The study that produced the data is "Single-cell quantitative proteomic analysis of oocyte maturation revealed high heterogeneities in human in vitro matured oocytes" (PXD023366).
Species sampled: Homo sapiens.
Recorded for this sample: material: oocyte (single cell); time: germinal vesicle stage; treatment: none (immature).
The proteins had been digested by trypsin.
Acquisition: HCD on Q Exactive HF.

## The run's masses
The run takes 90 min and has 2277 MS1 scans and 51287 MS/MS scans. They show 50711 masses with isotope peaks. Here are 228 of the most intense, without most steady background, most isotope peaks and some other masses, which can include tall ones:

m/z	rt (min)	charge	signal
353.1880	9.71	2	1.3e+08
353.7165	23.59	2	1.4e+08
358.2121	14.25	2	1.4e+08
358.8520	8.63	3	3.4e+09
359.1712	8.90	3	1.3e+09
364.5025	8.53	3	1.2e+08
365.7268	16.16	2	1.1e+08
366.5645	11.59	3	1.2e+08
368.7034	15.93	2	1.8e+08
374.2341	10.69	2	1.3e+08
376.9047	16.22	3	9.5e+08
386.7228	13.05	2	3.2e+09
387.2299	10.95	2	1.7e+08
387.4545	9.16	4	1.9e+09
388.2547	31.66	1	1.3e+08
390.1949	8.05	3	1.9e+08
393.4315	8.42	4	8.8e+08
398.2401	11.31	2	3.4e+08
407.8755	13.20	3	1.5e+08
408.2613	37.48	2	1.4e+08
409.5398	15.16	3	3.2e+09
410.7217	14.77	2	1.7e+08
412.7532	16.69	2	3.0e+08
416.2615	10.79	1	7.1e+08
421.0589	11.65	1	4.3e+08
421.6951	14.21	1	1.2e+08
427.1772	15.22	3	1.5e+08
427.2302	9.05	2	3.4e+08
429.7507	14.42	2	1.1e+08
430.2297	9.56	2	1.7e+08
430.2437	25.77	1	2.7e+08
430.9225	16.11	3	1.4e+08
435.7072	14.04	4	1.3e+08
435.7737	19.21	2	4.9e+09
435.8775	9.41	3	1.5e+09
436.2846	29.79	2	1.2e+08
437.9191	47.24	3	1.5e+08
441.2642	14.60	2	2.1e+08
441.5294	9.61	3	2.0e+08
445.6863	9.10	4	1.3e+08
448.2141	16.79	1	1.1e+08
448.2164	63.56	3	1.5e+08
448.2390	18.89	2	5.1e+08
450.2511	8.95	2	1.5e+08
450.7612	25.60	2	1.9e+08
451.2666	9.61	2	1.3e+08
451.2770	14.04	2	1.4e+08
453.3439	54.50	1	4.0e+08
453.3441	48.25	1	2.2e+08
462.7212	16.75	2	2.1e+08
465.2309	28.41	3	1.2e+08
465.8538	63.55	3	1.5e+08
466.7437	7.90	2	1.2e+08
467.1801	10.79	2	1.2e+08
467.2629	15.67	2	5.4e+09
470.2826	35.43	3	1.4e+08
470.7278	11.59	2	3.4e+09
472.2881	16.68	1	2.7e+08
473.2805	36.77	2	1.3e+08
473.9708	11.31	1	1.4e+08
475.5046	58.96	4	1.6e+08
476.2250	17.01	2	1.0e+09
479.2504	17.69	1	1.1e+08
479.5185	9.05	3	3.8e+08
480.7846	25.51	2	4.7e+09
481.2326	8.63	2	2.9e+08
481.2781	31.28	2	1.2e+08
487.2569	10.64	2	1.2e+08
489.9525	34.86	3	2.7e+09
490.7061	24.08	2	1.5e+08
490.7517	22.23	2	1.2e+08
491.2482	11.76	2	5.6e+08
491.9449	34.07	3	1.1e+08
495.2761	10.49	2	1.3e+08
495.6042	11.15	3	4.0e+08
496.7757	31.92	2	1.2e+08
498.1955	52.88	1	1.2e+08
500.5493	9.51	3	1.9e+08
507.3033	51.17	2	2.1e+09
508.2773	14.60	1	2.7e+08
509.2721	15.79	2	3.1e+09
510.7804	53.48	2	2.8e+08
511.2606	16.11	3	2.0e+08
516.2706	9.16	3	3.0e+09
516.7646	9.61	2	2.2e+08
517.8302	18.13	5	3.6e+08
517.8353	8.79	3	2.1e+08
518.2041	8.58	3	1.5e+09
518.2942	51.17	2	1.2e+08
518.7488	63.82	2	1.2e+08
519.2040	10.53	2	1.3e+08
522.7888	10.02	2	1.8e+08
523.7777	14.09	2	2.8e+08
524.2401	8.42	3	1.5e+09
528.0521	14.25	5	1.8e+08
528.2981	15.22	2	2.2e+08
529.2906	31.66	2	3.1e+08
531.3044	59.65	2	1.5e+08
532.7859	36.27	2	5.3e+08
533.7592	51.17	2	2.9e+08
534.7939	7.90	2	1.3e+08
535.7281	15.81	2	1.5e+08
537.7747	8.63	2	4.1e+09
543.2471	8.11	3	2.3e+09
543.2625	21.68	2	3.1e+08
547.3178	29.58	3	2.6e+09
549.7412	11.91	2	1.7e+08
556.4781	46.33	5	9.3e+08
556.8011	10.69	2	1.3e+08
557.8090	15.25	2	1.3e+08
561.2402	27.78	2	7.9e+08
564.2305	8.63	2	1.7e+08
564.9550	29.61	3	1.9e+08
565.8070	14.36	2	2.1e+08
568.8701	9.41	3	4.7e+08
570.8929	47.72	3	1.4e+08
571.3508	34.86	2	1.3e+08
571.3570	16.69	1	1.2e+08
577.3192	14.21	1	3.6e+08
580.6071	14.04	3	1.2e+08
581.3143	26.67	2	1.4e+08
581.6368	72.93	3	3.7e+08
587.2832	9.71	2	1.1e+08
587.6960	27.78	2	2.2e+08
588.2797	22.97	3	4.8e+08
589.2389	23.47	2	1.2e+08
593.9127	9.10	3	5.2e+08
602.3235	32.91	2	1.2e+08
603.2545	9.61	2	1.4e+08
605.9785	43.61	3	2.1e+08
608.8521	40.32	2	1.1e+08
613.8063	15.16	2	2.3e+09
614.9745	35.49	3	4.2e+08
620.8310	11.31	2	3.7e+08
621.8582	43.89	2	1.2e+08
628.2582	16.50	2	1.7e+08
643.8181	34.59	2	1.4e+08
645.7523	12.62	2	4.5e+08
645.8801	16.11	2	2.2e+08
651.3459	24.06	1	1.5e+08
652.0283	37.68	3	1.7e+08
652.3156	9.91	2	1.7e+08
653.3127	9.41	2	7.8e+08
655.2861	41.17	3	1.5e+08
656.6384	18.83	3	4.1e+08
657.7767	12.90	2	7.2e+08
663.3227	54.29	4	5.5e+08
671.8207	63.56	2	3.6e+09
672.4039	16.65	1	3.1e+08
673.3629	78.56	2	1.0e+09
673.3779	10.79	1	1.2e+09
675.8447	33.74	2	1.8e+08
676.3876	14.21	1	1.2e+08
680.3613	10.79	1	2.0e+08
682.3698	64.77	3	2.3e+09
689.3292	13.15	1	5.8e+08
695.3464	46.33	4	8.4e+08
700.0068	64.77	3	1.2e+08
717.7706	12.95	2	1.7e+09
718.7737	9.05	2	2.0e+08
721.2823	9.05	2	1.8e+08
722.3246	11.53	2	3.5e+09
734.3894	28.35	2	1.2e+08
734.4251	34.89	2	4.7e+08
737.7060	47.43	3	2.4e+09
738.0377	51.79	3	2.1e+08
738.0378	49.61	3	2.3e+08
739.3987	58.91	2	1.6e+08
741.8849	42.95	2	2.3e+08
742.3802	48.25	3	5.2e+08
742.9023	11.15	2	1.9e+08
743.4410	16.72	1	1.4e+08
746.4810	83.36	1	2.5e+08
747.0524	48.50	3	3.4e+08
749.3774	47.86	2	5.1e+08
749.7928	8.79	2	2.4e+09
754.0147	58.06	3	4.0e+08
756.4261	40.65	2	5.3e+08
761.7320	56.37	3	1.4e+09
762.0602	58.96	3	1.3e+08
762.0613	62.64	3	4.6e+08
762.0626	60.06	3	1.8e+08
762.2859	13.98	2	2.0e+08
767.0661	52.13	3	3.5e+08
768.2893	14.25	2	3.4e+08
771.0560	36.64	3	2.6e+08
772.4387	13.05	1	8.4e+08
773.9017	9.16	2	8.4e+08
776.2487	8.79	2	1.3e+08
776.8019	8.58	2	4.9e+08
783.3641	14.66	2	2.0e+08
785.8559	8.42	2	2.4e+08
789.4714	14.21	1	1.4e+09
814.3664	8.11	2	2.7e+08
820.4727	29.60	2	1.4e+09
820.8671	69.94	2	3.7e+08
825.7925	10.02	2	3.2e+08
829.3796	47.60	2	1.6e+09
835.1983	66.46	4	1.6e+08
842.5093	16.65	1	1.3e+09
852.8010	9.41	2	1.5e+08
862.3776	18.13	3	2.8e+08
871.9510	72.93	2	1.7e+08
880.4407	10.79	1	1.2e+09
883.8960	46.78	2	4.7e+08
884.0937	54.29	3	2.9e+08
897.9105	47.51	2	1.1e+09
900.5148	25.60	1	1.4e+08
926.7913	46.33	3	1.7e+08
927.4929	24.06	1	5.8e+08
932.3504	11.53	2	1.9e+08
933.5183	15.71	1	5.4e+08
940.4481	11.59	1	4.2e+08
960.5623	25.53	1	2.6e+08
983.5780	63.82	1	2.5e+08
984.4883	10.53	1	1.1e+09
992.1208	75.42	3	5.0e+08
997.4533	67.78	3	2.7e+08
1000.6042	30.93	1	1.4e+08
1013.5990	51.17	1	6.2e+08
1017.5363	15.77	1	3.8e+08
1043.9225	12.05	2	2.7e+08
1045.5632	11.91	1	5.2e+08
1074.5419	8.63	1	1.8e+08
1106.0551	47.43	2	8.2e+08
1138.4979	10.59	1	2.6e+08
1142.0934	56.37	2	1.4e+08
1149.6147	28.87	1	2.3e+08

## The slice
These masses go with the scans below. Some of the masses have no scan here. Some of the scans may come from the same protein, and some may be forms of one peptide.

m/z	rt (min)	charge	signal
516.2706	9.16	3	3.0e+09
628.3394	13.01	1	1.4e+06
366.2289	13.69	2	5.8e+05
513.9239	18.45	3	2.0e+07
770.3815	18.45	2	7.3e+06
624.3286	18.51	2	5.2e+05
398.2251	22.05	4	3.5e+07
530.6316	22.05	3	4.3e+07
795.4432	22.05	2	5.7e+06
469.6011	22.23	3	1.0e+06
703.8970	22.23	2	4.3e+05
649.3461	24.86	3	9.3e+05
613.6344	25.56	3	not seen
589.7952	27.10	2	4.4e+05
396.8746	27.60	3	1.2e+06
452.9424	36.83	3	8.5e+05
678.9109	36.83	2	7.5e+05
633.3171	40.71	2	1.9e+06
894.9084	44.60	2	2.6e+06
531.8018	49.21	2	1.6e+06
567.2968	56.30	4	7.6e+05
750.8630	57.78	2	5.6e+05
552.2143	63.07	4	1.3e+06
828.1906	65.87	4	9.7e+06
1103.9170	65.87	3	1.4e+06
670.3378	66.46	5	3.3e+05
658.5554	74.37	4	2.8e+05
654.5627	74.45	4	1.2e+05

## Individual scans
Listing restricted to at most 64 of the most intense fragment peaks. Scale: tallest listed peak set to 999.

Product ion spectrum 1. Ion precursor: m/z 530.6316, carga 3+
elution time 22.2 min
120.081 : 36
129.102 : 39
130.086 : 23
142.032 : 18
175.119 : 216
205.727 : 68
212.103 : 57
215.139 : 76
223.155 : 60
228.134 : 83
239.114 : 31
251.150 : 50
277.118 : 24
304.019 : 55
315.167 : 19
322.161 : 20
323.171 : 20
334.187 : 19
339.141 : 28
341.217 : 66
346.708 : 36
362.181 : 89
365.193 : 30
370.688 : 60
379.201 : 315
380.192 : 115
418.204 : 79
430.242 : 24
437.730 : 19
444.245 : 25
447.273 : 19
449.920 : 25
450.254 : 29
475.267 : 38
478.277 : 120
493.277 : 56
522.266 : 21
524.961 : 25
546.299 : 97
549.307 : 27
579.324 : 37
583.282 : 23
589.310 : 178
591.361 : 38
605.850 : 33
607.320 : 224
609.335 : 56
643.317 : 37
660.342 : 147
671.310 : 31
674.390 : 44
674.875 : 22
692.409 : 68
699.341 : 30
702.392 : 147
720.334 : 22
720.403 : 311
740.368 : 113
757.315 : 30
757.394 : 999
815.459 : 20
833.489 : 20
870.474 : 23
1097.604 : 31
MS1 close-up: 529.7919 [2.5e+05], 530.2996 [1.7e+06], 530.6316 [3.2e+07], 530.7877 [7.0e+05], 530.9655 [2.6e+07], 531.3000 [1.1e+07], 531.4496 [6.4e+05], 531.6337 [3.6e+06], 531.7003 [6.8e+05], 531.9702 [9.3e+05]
ID: ELHINLIPNKQDR (almost certain)
Source protein: Heat shock protein HSP 90-alpha (HSP90AA1, P07900)
Fragment matches: [(175.119, "y(1)"), (212.103, "int(PN)"), (215.139, "a(2)"), (223.155, "int(LH-CO)"), (228.134, "int(IN)"), (251.150, "int(LH)"), (322.161, "y(5)-NH3++"), (341.217, "int(INL)"), (362.181, "b(3)-H2O"), (365.193, "int(HIN)"), (370.688, "y(6)-NH3++"), (379.201, "y(6)++"), (380.192, "b(3)"), (418.204, "y(3)"), (449.920, "y(11)+++"), (450.254, "y(11)+++ iso1"), (475.267, "b(4)-H2O"), (478.277, "int(LHIN)"), (493.277, "b(4)"), (546.299, "y(4)"), (549.307, "y(9)++"), (579.324, "a(5)"), (583.282, "int(PNKQD)"), (589.310, "b(5)-H2O"), (605.850, "y(10)++"), (607.320, "b(5)"), (643.317, "y(5)-NH3"), (660.342, "y(5)"), (692.409, "a(6)"), (702.392, "b(6)-H2O"), (720.403, "b(6)"), (740.368, "y(6)-NH3"), (757.394, "y(6)"), (833.489, "b(7)"), (870.474, "y(7)"), (1097.604, "y(9)")]

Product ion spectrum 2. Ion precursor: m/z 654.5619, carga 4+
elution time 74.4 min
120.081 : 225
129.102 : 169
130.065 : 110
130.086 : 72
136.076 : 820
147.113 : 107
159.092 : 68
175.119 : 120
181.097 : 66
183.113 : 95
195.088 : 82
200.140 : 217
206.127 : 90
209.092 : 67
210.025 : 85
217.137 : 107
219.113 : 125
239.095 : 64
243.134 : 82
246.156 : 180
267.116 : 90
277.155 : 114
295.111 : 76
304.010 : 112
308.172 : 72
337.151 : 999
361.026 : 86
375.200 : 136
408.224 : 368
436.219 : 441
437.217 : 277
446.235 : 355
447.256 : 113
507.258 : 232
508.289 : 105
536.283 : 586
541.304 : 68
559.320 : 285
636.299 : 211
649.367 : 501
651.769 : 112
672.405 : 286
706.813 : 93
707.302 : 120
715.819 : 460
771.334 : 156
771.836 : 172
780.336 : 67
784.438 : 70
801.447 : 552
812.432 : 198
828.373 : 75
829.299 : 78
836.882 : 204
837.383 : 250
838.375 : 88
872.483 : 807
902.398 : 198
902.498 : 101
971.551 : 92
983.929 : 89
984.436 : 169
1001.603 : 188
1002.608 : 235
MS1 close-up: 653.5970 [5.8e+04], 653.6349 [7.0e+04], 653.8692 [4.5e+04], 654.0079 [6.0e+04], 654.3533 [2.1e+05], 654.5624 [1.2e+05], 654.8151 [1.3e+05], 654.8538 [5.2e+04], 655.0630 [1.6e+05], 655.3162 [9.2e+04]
ID: HGLEVIYMIEPIDEYC[+57.0215]VQQLK with a calcium ion in place of two protons (+37.947 Da) (unlocalised) (highly likely)
Source protein: Heat shock protein HSP 90-alpha (HSP90AA1, P07900)
Fragment matches: [(129.102, "y(1)-H2O"), (130.086, "y(1)-NH3"), (136.076, "imm(Y)"), (147.113, "y(1)"), (195.088, "b(2)"), (219.113, "b(4)++"), (308.172, "b(3)"), (437.217, "b(4)"), (508.289, "a(5)"), (536.283, "b(5)"), (649.367, "b(6)"), (706.813, "y(11)-H2O++"), (707.302, "y(11)-NH3++"), (715.819, "y(11)++"), (771.334, "y(12)-H2O++"), (771.836, "y(12)-H2O++ iso1"), (780.336, "y(12)++"), (784.438, "a(7)"), (812.432, "b(7)"), (828.373, "y(13)-NH3++"), (836.882, "y(13)++"), (837.383, "y(13)++ iso1"), (902.398, "y(14)++"), (983.929, "y(15)++"), (984.436, "y(15)++ iso1")]

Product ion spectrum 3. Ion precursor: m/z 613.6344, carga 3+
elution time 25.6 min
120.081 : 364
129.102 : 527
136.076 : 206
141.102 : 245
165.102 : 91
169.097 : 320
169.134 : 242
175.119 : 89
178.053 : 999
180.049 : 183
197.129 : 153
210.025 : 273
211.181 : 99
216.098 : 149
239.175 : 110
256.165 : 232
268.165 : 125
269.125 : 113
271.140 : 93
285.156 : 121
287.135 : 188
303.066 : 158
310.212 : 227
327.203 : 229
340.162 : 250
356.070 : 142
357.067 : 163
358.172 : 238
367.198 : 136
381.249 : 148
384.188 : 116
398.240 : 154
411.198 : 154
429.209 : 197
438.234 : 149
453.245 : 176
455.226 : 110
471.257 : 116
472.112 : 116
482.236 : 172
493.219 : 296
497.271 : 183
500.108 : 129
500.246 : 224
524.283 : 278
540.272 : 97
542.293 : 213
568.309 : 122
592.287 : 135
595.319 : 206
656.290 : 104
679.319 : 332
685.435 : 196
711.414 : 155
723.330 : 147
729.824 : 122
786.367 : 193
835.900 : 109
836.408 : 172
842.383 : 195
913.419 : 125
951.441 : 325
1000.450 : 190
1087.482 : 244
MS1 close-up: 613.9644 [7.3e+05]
ID: APVIFSHSSAYSVC[+57.0215]ASR (almost certain)
Source protein: Dipeptidase 1 (DPEP1, P16444)
Fragment matches: [(120.081, "imm(F)"), (136.076, "imm(Y)"), (141.102, "a(2)"), (169.097, "b(2)"), (175.119, "y(1)"), (268.165, "b(3)"), (310.212, "int(PVI)"), (340.162, "y(6)++"), (381.249, "b(4)"), (493.219, "y(4)"), (592.287, "y(5)"), (656.290, "y(12)++"), (679.319, "y(6)"), (729.824, "y(13)++"), (786.367, "y(14)++"), (835.900, "y(15)++"), (836.408, "y(15)++ iso1"), (842.383, "y(7)"), (913.419, "y(8)"), (1000.450, "y(9)"), (1087.482, "y(10)")]

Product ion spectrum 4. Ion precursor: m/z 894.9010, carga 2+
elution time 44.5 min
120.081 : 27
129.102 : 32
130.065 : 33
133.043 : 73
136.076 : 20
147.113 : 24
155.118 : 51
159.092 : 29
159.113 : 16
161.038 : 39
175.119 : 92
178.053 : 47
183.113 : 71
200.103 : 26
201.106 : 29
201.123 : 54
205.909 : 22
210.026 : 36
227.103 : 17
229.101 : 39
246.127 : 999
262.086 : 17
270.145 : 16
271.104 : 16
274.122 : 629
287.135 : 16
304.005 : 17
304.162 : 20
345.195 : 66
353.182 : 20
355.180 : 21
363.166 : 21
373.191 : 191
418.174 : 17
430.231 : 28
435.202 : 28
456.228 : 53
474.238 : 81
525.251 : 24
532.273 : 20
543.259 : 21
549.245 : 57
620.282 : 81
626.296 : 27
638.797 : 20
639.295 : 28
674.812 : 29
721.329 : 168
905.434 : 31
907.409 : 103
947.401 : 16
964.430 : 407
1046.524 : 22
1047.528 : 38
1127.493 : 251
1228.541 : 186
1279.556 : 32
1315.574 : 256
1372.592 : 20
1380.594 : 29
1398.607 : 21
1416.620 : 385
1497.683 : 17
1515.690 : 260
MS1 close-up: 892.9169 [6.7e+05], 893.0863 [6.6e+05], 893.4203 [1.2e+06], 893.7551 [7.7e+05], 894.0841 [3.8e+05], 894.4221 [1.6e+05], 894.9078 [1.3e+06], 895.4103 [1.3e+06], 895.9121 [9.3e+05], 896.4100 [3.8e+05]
ID: C[+57.0215]IVTSTYGWTANMER (highly likely)
Source protein: Heat shock protein HSP 90-alpha (HSP90AA1, P07900) (or a close relative)
Fragment matches: [(133.043, "a(1)"), (136.076, "imm(Y)"), (159.092, "imm(W)"), (175.119, "y(1)"), (183.113, "int(VT-H2O)"), (201.123, "int(VT)"), (246.127, "a(2)"), (274.122, "b(2)"), (287.135, "y(2)-NH3"), (304.162, "y(2)"), (345.195, "a(3)"), (355.180, "b(3)-H2O"), (373.191, "b(3)"), (418.174, "y(3)-NH3"), (435.202, "y(3)"), (456.228, "b(4)-H2O"), (474.238, "b(4)"), (543.259, "b(5)-H2O"), (549.245, "y(4)"), (620.282, "y(5)"), (721.329, "y(6)"), (907.409, "y(7)"), (947.401, "y(8)-NH3"), (964.430, "y(8)"), (1127.493, "y(9)"), (1228.541, "y(10)"), (1315.574, "y(11)"), (1398.607, "y(12)-H2O"), (1416.620, "y(12)"), (1497.683, "y(13)-H2O"), (1515.690, "y(13)")]

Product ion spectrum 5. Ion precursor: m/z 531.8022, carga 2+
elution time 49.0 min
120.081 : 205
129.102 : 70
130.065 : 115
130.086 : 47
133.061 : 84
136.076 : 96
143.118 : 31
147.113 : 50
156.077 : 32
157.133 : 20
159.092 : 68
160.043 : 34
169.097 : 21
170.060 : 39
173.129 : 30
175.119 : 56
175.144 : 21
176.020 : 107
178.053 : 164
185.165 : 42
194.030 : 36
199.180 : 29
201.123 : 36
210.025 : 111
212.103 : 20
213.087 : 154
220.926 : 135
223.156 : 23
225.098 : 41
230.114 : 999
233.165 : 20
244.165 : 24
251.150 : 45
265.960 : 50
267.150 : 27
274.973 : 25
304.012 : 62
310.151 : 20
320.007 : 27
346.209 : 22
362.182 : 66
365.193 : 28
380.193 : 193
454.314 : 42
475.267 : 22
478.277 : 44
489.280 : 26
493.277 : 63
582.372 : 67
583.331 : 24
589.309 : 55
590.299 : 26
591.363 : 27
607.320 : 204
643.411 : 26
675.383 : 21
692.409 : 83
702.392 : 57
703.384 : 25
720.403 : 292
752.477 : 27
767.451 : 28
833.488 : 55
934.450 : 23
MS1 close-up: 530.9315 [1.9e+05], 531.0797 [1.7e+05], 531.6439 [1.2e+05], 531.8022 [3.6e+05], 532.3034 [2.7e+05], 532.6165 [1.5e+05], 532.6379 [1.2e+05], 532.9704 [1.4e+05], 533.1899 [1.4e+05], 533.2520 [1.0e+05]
Relative to scan 1, the neutral mass is about 527.28 Da lighter. Shared peaks include that scan's b(3), b(4), b(5), b(6) and b(7). Moved by the same mass: scan 1's y(5) to 133.061 (y(1) here), y(6) to 230.114 (y(2) here).
ID: ELHINLIPN (almost certain)
Source protein: Heat shock protein HSP 90-alpha (HSP90AA1, P07900) (or a close relative)
Fragment matches: [(133.061, "y(1)"), (212.103, "y(2)-H2O"), (213.087, "y(2)-NH3"), (223.156, "int(LH-CO)"), (230.114, "y(2)"), (251.150, "int(LH)"), (362.182, "b(3)-H2O"), (365.193, "int(HIN)"), (380.193, "b(3)"), (475.267, "b(4)-H2O"), (478.277, "int(LHIN)"), (493.277, "b(4)"), (589.309, "b(5)-H2O"), (590.299, "b(5)-NH3"), (607.320, "b(5)"), (692.409, "a(6)"), (702.392, "b(6)-H2O"), (703.384, "b(6)-NH3"), (720.403, "b(6)"), (833.488, "b(7)")]

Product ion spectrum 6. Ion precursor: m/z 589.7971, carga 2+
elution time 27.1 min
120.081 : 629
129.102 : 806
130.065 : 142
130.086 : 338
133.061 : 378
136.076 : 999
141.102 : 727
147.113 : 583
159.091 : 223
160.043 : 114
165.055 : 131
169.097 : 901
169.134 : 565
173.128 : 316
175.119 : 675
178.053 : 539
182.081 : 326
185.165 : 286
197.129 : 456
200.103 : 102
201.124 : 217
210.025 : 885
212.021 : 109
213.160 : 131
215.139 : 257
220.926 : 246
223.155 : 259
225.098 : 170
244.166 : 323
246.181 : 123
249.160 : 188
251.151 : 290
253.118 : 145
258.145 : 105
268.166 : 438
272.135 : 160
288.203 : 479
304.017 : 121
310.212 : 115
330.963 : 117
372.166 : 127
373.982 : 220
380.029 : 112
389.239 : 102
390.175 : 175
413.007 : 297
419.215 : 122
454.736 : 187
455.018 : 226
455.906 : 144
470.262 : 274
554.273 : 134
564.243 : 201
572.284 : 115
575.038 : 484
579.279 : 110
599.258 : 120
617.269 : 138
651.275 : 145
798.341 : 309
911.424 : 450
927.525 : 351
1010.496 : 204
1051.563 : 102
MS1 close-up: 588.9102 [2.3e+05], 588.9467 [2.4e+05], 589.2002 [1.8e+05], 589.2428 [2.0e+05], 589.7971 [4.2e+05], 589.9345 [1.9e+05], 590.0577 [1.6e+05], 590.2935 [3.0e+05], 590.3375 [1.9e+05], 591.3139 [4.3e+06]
Relative to scan 3, the neutral mass is about 660.30 Da lighter. Recurring here: that scan's b(2) and b(3). Moved by the same mass: scan 3's y(7) to 182.081 (y(1) here), y(8) to 253.118 (y(2) here).
ID: APVIFSHSSAY (almost certain)
Source protein: Dipeptidase 1 (DPEP1, P16444)
Fragment matches: [(120.081, "imm(F)"), (136.076, "imm(Y)"), (141.102, "a(2)"), (169.097, "b(2)"), (182.081, "y(1)"), (253.118, "y(2)"), (268.166, "b(3)"), (310.212, "int(PVI)"), (372.166, "int(FSH)"), (454.736, "b(9)-H2O++"), (554.273, "y(10)++"), (564.243, "y(5)"), (651.275, "y(6)"), (798.341, "y(7)"), (911.424, "y(8)"), (1010.496, "y(9)")]

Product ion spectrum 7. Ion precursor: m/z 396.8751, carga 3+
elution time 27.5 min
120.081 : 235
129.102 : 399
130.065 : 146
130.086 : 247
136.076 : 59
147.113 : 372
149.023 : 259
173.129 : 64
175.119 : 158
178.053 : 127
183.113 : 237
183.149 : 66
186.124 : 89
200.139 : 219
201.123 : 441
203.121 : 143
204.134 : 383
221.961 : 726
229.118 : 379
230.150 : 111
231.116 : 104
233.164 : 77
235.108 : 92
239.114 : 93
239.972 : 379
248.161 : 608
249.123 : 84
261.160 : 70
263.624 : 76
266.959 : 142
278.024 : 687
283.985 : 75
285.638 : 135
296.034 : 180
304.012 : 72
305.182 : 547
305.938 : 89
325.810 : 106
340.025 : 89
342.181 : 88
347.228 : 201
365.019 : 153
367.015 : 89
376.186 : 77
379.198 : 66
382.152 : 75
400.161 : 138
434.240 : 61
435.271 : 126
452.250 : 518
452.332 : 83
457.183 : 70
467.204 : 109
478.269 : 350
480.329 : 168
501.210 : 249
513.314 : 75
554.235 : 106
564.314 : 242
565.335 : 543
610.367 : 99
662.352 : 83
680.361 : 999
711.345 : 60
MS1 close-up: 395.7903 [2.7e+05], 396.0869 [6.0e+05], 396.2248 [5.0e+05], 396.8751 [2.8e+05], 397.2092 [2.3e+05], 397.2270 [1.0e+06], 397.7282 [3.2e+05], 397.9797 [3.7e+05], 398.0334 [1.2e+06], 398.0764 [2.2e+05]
ID: DFHTPIMVTK (almost certain)
Source protein: PDZ and LIM domain protein 2 (PDLIM2, Q96JY6)
Fragment matches: [(120.081, "imm(F)"), (129.102, "y(1)-H2O"), (130.086, "y(1)-NH3"), (147.113, "y(1)"), (230.150, "y(2)-H2O"), (235.108, "a(2)"), (248.161, "y(2)"), (347.228, "y(3)"), (382.152, "b(3)-H2O"), (400.161, "b(3)"), (478.269, "y(4)"), (501.210, "b(4)"), (711.345, "b(6)")]

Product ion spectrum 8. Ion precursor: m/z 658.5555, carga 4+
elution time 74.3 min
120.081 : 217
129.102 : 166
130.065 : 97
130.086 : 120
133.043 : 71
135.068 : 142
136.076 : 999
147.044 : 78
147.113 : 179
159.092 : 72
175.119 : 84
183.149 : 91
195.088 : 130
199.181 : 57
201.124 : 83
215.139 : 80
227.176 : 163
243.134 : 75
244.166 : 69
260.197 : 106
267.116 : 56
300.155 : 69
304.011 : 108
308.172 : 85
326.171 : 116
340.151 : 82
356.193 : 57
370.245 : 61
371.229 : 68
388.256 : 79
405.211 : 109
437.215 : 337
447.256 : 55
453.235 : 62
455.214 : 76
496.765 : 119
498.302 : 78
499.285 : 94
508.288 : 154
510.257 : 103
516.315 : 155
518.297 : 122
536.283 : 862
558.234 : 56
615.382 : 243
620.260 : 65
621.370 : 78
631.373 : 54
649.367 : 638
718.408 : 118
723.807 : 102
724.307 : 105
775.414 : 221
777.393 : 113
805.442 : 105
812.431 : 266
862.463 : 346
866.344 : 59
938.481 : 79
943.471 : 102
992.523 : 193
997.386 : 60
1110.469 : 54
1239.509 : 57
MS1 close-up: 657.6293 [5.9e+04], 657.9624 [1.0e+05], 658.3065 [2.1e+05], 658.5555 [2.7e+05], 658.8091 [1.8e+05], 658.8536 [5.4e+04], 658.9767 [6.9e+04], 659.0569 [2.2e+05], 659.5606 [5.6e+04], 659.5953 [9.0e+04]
Against scan 2, the neutral mass is about 15.97 Da heavier. Recurring here: scan 2's b(2), b(3), b(4), b(5), b(6), b(7) and y(1).
ID: HGLEVIYM[+15.9949]IEPIDEYC[+57.0215]VQQLK with a calcium ion in place of two protons (+37.947 Da); the site is not settled (highly likely); else HGLEVIYMIEP[+15.9949]IDEYC[+57.0215]VQQLK plus a calcium ion in place of two protons (+37.947 Da), site not determined (less likely)
Source protein: Heat shock protein HSP 90-alpha (HSP90AA1, P07900)
Fragment matches (first sequence): [(129.102, "y(1)-H2O"), (130.086, "y(1)-NH3"), (133.043, "imm(C(cam))"), (136.076, "imm(Y)"), (147.113, "y(1)"), (195.088, "b(2)"), (215.139, "int(LE-CO)"), (243.134, "int(LE)"), (260.197, "y(2)"), (300.155, "int(GLE)"), (308.172, "b(3)"), (326.171, "int(PID)"), (356.193, "int(VQQ)"), (370.245, "y(3)-H2O"), (371.229, "y(3)-NH3"), (388.256, "y(3)"), (437.215, "b(4)"), (455.214, "int(PIDE)"), (498.302, "y(4)-H2O"), (499.285, "y(4)-NH3"), (508.288, "a(5)"), (516.315, "y(4)"), (536.283, "b(5)"), (615.382, "y(5)"), (621.370, "a(6)"), (649.367, "b(6)"), (775.414, "y(6)"), (812.431, "b(7)"), (938.481, "y(7)")]

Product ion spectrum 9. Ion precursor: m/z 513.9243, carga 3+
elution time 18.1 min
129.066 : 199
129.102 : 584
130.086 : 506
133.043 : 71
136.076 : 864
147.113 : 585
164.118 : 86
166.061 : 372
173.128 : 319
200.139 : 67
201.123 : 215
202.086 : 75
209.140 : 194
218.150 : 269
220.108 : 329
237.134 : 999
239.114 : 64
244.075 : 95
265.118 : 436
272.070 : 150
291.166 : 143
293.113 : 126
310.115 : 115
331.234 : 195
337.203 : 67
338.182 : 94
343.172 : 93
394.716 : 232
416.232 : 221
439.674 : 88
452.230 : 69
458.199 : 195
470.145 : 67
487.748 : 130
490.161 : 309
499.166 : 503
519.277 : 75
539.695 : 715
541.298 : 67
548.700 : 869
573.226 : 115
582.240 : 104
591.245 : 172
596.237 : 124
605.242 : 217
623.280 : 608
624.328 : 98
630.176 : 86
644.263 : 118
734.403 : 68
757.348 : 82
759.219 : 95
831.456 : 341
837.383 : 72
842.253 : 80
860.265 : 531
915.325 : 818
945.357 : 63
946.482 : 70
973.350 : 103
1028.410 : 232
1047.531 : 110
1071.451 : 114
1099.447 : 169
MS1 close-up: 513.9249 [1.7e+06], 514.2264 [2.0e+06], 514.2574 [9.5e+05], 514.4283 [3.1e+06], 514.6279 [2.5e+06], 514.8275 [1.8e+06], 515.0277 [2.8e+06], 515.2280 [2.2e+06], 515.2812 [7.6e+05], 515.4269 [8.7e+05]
ID: YESLTDPSKLDSGK (almost certain)
Source protein: Heat shock protein HSP 90-alpha (HSP90AA1, P07900) (or a close relative)
Fragment matches: [(129.102, "y(1)-H2O"), (130.086, "y(1)-NH3"), (136.076, "imm(Y)"), (147.113, "y(1)"), (265.118, "a(2)"), (291.166, "y(3)"), (293.113, "b(2)"), (416.232, "y(8)++"), (519.277, "y(5)"), (541.298, "int(PSKLD)"), (624.328, "y(12)++"), (734.403, "y(7)"), (831.456, "y(8)"), (946.482, "y(9)"), (1047.531, "y(10)")]

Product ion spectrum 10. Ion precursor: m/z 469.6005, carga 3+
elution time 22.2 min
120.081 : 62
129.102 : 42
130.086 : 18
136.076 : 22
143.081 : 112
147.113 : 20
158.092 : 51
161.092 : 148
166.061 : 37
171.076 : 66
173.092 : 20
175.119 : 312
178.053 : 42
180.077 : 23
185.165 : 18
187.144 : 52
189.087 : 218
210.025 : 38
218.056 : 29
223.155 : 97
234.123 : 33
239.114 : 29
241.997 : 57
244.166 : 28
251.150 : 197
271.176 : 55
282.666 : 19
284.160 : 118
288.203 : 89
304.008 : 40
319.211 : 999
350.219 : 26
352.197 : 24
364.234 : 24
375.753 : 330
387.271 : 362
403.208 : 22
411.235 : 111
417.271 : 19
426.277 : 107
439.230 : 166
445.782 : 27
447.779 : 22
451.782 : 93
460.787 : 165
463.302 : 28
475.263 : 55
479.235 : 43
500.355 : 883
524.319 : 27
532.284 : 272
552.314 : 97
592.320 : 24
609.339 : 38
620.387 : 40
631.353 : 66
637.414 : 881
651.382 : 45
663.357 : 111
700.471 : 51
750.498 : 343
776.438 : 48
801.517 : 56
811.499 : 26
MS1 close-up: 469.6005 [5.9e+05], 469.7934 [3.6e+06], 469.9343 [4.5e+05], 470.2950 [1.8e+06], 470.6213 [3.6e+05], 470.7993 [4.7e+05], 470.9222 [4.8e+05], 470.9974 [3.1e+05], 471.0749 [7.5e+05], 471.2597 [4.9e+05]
ID: AGHNVIALVGGATAR (highly likely)
Source protein: Tyrosine--tRNA ligase, mitochondrial (YARS2, Q9Y2Z4)
Fragment matches: [(158.092, "y(1)-NH3"), (175.119, "y(1)"), (475.263, "y(5)"), (479.235, "b(5)"), (532.284, "y(6)"), (592.320, "b(6)"), (631.353, "y(7)"), (663.357, "b(7)"), (776.438, "b(8)")]
Likely also present: HTLLSLVR, charge 2, m/z 469.79; its peaks: b(2) 239.114, b(3) 352.197, y(3) 387.271, b(5) 552.314, y(6) 700.471, y(7) 801.517

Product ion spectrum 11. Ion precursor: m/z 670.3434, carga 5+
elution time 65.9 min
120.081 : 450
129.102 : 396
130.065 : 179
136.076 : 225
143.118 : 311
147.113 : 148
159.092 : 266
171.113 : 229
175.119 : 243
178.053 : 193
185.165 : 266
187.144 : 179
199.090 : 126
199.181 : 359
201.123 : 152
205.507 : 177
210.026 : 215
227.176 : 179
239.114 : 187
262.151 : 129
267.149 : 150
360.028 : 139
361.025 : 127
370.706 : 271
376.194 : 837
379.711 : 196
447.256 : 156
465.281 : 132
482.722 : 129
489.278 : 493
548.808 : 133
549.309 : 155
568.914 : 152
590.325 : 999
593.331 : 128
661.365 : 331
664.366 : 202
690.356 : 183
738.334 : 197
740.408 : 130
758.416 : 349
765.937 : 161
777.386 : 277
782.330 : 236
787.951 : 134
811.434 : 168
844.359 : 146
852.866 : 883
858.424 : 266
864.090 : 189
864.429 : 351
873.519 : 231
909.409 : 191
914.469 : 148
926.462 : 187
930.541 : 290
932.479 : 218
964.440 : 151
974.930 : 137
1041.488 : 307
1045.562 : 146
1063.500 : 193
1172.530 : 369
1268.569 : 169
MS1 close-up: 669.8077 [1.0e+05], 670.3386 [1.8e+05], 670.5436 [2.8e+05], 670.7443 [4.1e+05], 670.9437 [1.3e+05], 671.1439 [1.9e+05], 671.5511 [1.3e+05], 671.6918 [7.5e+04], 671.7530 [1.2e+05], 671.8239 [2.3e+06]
ID: IITHPNFNGNTLDNDIMLIKLSSPATLNSR and a potassium ion in place of a proton (+37.956 Da), position not fixed by the fragments (highly likely)
Source protein: Trypsin (P00761, Sus scrofa), a common contaminant
Fragment matches: [(120.081, "imm(F)"), (175.119, "y(1)"), (199.181, "a(2)"), (201.123, "int(LS)"), (227.176, "b(2)"), (239.114, "int(TH)"), (262.151, "y(2)"), (370.706, "y(7)-H2O++"), (376.194, "y(3)"), (379.711, "y(7)++"), (465.281, "b(4)"), (489.278, "y(4)"), (590.325, "y(5)"), (661.365, "y(6)"), (738.334, "b(13)++"), (740.408, "y(7)-H2O"), (758.416, "y(7)"), (765.937, "y(14)++"), (844.359, "b(15)-NH3++"), (852.866, "b(15)++"), (864.090, "b(23)+++"), (864.429, "b(23)+++ iso1"), (909.409, "b(16)++"), (914.469, "y(9)-H2O"), (932.479, "y(9)"), (974.930, "b(17)++"), (1045.562, "y(10)")]

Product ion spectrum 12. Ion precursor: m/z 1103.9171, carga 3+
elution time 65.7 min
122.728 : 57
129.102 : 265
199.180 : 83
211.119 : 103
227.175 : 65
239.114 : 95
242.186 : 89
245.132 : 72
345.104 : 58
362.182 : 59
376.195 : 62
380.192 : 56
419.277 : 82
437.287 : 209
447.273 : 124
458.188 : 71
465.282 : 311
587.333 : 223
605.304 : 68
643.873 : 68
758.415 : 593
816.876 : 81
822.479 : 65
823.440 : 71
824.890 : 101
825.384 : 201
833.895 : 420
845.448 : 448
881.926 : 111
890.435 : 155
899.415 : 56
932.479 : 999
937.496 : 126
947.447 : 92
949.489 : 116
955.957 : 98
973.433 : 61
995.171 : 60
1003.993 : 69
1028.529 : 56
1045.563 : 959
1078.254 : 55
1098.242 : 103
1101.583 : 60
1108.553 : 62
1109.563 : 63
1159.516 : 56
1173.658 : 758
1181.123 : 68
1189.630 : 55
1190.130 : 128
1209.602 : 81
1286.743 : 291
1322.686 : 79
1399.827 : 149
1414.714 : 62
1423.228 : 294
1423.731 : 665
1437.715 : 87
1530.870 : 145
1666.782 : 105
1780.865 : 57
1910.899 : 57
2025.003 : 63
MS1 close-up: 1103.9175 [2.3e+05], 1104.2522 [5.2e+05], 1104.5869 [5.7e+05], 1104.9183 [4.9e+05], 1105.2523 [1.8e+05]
Against scan 11, the neutral mass is about 37.95 Da lighter. The peaks in common include scan 11's b(2), b(4), y(3), y(7), y(9) and y(10). Moved by the same mass, divided by the ion's charge: scan 11's b(15)++ to 833.895, b(16)++ to 890.435, b(17)++ to 955.957.
ID: IITHPNFNGNTLDNDIMLIKLSSPATLNSR (almost certain)
Source protein: Trypsin (P00761, Sus scrofa), a common contaminant
Fragment matches: [(199.180, "a(2)"), (211.119, "int(TH-CO)"), (227.175, "b(2)"), (239.114, "int(TH)"), (242.186, "int(IK)"), (245.132, "int(IM)"), (345.104, "int(DND)"), (376.195, "y(3)"), (437.287, "a(4)"), (447.273, "b(4)-H2O"), (458.188, "int(LDND)"), (465.282, "b(4)"), (587.333, "y(11)++"), (605.304, "b(11)++"), (643.873, "y(12)++"), (758.415, "y(7)"), (822.479, "y(15)++"), (823.440, "b(7)"), (824.890, "b(15)-H2O++"), (825.384, "b(15)-NH3++"), (833.895, "b(15)++"), (845.448, "y(8)"), (881.926, "b(16)-NH3++"), (890.435, "b(16)++"), (932.479, "y(9)"), (937.496, "b(8)"), (947.447, "b(17)-NH3++"), (955.957, "b(17)++"), (1003.993, "b(18)-NH3++"), (1028.529, "y(10)-NH3"), (1045.563, "y(10)"), (1098.242, "precursor-NH3+++"), (1108.553, "b(10)"), (1109.563, "b(10) iso1"), (1173.658, "y(11)"), (1181.123, "b(21)-NH3++"), (1189.630, "b(21)++"), (1190.130, "b(21)++ iso1"), (1209.602, "b(11)"), (1286.743, "y(12)"), (1322.686, "b(12)"), (1399.827, "y(13)"), (1414.714, "y(26)-NH3++"), (1423.228, "y(26)++"), (1423.731, "y(26)++ iso1"), (1437.715, "b(13)"), (1530.870, "y(14)"), (1666.782, "b(15)"), (1910.899, "b(17)")]

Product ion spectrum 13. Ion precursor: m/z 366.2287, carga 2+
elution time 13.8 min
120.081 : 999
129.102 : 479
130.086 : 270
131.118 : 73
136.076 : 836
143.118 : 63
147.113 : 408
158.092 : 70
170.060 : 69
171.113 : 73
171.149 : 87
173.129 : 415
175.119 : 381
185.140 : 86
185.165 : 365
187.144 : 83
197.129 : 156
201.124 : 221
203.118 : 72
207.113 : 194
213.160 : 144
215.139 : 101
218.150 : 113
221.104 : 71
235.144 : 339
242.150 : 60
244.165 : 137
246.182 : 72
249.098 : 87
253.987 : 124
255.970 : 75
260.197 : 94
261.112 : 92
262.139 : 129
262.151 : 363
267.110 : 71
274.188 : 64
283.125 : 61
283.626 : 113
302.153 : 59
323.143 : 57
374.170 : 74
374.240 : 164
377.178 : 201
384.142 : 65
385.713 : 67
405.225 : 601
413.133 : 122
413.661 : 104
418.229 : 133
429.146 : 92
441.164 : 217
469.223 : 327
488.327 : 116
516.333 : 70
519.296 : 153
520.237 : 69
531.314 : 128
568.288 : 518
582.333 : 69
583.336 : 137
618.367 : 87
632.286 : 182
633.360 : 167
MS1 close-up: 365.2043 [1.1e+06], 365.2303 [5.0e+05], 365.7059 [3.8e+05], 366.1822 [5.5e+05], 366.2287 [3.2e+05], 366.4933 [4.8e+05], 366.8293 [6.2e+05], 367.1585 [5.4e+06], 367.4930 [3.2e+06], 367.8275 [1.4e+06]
ID: IVGMIAK (less likely); else IVVAMAK (less likely)
Source protein: AP-3 complex subunit beta-1 (AP3B1, O00203), if the peptide is right
Fragment matches (first sequence): [(129.102, "y(1)-H2O"), (130.086, "y(1)-NH3"), (147.113, "y(1)"), (185.165, "a(2)"), (201.124, "y(2)-NH3"), (213.160, "b(2)"), (218.150, "y(2)"), (519.296, "y(5)"), (618.367, "y(6)")]

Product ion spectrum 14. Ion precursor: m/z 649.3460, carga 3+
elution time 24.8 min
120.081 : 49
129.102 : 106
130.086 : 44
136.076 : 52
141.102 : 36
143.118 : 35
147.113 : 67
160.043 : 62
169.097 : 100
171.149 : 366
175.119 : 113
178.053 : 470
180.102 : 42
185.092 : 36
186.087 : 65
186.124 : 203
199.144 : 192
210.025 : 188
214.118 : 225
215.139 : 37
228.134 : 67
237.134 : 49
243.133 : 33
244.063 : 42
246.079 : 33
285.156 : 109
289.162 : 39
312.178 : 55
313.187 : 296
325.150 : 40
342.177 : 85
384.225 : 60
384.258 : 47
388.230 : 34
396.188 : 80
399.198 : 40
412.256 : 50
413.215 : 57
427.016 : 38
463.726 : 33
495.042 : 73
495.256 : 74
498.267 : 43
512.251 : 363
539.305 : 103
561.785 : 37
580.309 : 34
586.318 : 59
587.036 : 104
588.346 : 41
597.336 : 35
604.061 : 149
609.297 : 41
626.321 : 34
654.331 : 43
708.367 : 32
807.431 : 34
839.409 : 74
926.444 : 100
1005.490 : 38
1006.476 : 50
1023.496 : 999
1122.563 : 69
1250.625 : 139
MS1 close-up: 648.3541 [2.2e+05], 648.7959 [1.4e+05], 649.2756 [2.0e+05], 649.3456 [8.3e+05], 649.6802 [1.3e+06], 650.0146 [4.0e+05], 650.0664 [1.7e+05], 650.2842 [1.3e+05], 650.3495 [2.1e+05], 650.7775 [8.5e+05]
ID: VVNVANVGAVPSGQDNIHR (almost certain)
Source protein: AP-3 complex subunit beta-1 (AP3B1, O00203)
Fragment matches: [(171.149, "a(2)"), (175.119, "y(1)"), (185.092, "int(PS)"), (186.087, "int(AN)"), (186.124, "int(VN-CO)"), (199.144, "b(2)"), (214.118, "int(VN)"), (228.134, "int(NI)"), (285.156, "int(NVA)"), (312.178, "y(2)"), (313.187, "b(3)"), (342.177, "int(ANVG)"), (384.225, "int(VNVA)"), (384.258, "a(4)"), (399.198, "int(NVAN)"), (412.256, "b(4)"), (463.726, "y(8)++"), (512.251, "y(9)++"), (539.305, "y(4)"), (561.785, "y(10)++"), (580.309, "b(6)-NH3"), (597.336, "b(6)"), (654.331, "y(5)"), (807.431, "b(9)-NH3"), (839.409, "y(7)"), (926.444, "y(8)"), (1005.490, "y(9)-H2O"), (1006.476, "y(9)-NH3"), (1023.496, "y(9)"), (1122.563, "y(10)"), (1250.625, "y(12)")]

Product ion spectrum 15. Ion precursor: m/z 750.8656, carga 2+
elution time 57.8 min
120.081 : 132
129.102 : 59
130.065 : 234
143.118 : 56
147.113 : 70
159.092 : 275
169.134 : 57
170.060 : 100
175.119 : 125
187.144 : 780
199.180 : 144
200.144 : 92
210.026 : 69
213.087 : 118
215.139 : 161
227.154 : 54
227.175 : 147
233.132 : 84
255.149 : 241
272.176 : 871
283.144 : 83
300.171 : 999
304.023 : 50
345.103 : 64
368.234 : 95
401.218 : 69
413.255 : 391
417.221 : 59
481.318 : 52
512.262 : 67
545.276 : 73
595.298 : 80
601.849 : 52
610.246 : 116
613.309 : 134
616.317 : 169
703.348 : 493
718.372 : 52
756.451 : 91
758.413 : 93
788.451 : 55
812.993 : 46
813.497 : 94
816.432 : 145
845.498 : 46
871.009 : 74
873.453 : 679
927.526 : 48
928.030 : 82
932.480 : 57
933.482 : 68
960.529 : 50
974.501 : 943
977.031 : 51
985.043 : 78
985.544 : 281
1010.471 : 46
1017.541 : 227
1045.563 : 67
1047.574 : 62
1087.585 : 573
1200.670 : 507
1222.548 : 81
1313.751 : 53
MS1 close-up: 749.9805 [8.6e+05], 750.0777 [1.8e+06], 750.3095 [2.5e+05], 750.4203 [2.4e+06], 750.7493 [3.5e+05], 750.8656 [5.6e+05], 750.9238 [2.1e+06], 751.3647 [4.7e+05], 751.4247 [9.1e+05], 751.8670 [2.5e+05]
ID: GHGFITPADGGPDIF (more likely than not)
Source protein: Calcium-regulated heat-stable protein 1 (CARHSP1, Q9Y2V2), if the peptide is right
Fragment matches: [(120.081, "imm(F)"), (512.262, "b(5)"), (595.298, "b(6)-H2O"), (613.309, "b(6)"), (1010.471, "b(11)"), (1222.548, "b(13)")]

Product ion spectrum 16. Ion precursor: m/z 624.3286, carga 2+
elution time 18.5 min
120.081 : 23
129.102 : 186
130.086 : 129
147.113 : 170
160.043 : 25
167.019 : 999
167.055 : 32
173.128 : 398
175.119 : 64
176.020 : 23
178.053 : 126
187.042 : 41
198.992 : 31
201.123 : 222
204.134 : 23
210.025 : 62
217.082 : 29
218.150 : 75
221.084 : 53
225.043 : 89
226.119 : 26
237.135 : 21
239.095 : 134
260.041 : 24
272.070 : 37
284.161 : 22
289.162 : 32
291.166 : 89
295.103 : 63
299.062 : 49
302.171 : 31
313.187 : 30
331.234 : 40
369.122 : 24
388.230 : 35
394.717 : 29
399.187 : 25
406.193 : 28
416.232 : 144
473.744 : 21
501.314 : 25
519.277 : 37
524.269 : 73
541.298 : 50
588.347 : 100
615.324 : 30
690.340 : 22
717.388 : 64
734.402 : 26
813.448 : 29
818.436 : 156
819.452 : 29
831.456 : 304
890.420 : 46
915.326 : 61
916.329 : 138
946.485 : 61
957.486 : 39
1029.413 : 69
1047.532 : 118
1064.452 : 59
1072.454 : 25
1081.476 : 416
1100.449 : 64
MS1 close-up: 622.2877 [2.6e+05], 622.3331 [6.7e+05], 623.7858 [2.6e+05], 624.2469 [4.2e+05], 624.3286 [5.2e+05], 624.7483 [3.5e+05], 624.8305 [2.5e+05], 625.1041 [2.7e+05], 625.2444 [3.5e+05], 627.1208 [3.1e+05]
Against scan 9, this peptide measures about 292.11 Da lighter. The peaks in common include scan 9's y(1), y(3), y(5), y(7), y(8), y(8)++, y(9) and y(10).
ID: SLTDPSKLDSGK (almost certain)
Source protein: Heat shock protein HSP 90-alpha (HSP90AA1, P07900) (or a close relative)
Fragment matches: [(129.102, "y(1)-H2O"), (130.086, "y(1)-NH3"), (147.113, "y(1)"), (173.128, "a(2)"), (201.123, "b(2)"), (204.134, "y(2)"), (284.161, "b(3)-H2O"), (291.166, "y(3)"), (302.171, "b(3)"), (313.187, "int(PSK)"), (399.187, "b(4)-H2O"), (406.193, "y(4)"), (416.232, "y(8)++"), (473.744, "y(9)++"), (519.277, "y(5)"), (524.269, "y(10)++"), (541.298, "int(PSKLD)"), (615.324, "precursor-H2O++"), (734.402, "y(7)"), (813.448, "y(8)-H2O"), (831.456, "y(8)"), (946.485, "y(9)"), (957.486, "b(9)"), (1047.532, "y(10)")]

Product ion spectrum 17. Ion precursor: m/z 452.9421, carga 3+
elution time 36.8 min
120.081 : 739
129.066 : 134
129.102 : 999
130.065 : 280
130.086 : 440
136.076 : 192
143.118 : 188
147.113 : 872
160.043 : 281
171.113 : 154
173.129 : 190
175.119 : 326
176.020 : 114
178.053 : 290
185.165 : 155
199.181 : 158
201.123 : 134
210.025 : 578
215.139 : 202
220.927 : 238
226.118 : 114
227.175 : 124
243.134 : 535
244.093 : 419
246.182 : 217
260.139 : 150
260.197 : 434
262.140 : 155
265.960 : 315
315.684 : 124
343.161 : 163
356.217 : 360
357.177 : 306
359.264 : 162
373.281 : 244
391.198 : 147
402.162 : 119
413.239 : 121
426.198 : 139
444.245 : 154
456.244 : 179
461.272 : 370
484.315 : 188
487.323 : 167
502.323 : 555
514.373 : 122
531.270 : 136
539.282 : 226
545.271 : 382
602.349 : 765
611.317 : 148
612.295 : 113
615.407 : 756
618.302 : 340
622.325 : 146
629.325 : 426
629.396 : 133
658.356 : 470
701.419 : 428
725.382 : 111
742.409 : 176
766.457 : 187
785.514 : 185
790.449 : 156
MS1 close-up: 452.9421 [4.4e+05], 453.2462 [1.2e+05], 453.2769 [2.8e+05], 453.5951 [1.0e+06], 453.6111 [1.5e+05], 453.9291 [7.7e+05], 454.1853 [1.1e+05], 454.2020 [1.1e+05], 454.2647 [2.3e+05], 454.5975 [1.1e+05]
ID: KVSEQGLIEILK (almost certain)
Source protein: Programmed cell death protein 5 (PDCD5, O14737)
Fragment matches: [(129.102, "y(1)-H2O"), (130.086, "y(1)-NH3"), (147.113, "y(1)"), (260.197, "y(2)"), (356.217, "int(LIE)"), (373.281, "y(3)"), (402.162, "int(SEQG)"), (413.239, "int(GLIE)"), (444.245, "b(4)"), (484.315, "y(4)-H2O"), (502.323, "y(4)"), (611.317, "b(6)-H2O"), (612.295, "b(6)-NH3"), (615.407, "y(5)"), (629.325, "b(6)"), (725.382, "b(7)-NH3"), (742.409, "b(7)"), (785.514, "y(7)")]

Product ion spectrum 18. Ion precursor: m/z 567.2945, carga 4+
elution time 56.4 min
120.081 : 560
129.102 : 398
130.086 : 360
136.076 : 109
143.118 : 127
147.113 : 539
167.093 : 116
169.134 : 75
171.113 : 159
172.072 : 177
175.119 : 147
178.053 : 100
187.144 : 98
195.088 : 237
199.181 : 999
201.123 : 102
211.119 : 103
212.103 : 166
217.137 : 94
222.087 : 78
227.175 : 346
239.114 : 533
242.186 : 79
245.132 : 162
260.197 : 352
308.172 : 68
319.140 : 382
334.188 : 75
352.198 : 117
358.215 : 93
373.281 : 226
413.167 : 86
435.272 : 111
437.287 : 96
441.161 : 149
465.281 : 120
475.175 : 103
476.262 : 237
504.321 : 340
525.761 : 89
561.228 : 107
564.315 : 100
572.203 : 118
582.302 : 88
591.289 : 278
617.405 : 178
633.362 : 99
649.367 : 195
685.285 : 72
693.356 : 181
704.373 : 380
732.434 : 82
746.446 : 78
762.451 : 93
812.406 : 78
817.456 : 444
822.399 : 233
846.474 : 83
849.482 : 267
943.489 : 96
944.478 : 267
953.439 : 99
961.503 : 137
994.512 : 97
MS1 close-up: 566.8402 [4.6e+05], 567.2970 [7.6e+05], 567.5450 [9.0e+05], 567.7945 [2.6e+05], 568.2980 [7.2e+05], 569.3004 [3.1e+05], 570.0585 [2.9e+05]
ID: unidentified

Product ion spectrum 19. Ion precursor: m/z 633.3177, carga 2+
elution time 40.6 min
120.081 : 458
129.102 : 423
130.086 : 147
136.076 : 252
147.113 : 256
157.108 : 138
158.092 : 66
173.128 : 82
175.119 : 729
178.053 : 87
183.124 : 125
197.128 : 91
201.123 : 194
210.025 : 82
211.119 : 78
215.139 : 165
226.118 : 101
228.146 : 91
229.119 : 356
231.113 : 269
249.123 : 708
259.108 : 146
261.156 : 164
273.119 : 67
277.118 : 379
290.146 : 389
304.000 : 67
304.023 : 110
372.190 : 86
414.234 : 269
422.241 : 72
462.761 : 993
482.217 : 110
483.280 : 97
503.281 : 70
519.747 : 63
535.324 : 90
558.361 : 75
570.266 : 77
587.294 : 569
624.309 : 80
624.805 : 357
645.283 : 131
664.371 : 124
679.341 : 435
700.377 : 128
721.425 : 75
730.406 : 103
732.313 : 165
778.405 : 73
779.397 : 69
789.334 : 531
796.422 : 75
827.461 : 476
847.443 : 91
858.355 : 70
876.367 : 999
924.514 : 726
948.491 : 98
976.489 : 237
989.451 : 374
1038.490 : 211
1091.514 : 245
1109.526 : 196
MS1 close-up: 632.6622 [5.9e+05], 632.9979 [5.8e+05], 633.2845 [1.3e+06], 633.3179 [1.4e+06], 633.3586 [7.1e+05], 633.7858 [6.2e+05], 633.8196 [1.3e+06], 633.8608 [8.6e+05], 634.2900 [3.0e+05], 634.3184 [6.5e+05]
ID: RAPFDLFEN[+0.9840]R (almost certain)
Source protein: Heat shock protein HSP 90-alpha (HSP90AA1, P07900)
Fragment matches: [(120.081, "imm(F)"), (157.108, "y(1)-H2O"), (158.092, "y(1)-NH3"), (175.119, "y(1)"), (211.119, "b(2)-NH3"), (228.146, "b(2)"), (273.119, "y(2)-NH3"), (290.146, "y(2)"), (519.747, "y(8)++"), (570.266, "b(5)-NH3"), (587.294, "b(5)"), (624.309, "precursor-H2O++"), (624.805, "precursor-NH3++"), (679.341, "y(5)"), (700.377, "b(6)"), (847.443, "b(7)"), (948.491, "a(8)"), (976.489, "b(8)"), (1038.490, "y(8)"), (1091.514, "b(9)"), (1109.526, "y(9)")]

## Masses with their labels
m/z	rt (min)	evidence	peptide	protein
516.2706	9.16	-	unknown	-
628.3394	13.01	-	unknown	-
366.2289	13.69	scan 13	IVGMIAK (only a guess)	AP3B1, if the peptide is right
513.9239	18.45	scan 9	YESLTDPSKLDSGK	HSP90AA1 (or a close relative)
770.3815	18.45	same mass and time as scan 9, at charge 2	YESLTDPSKLDSGK	HSP90AA1 (or a close relative)
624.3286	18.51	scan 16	SLTDPSKLDSGK	HSP90AA1 (or a close relative)
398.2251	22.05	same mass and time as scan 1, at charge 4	ELHINLIPNKQDR	HSP90AA1
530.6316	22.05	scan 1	ELHINLIPNKQDR	HSP90AA1
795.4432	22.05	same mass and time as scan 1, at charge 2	ELHINLIPNKQDR	HSP90AA1
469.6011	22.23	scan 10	AGHNVIALVGGATAR	YARS2
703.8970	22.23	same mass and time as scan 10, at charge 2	AGHNVIALVGGATAR	YARS2
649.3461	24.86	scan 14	VVNVANVGAVPSGQDNIHR	AP3B1
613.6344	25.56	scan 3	APVIFSHSSAYSVC[+57.0215]ASR	DPEP1
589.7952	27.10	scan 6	APVIFSHSSAY	DPEP1
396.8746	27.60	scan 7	DFHTPIMVTK	PDLIM2
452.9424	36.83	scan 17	KVSEQGLIEILK	PDCD5
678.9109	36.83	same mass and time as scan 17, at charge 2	KVSEQGLIEILK	PDCD5
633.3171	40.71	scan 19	RAPFDLFEN[+0.9840]R	HSP90AA1
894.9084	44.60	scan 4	C[+57.0215]IVTSTYGWTANMER	HSP90AA1 (or a close relative)
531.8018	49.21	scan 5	ELHINLIPN	HSP90AA1 (or a close relative)
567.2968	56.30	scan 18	unknown	-
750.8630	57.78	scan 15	GHGFITPADGGPDIF (uncertain)	CARHSP1, if the peptide is right
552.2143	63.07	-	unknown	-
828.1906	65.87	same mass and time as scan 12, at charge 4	IITHPNFNGNTLDNDIMLIKLSSPATLNSR	Trypsin (P00761) of Sus scrofa, a contaminant
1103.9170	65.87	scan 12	IITHPNFNGNTLDNDIMLIKLSSPATLNSR	Trypsin (P00761) of Sus scrofa, a contaminant
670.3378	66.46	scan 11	IITHPNFNGNTLDNDIMLIKLSSPATLNSR with a potassium ion in place of a proton (+37.956 Da); the site is not settled	Trypsin (P00761) of Sus scrofa, a contaminant
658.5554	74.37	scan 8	HGLEVIYM[+15.9949]IEPIDEYC[+57.0215]VQQLK with a calcium ion in place of two protons (+37.947 Da) (unlocalised) (site uncertain)	HSP90AA1
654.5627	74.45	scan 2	HGLEVIYMIEPIDEYC[+57.0215]VQQLK with a calcium ion in place of two protons (+37.947 Da) (unlocalised)	HSP90AA1

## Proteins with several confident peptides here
- Scans 1, 2, 4, 5, 8, 9, 16 and 19: 7 peptides of Heat shock protein HSP 90-alpha (HSP90AA1, P07900). These scans cover residues 61-87, 346-355, 514-534 and 598-612 of its 732 residues. 4 of the peptides could also come from a close relative.
- Scans 3 and 6: 2 peptides of Dipeptidase 1 (DPEP1, P16444). These scans cover residues 229-245 of its 411 residues.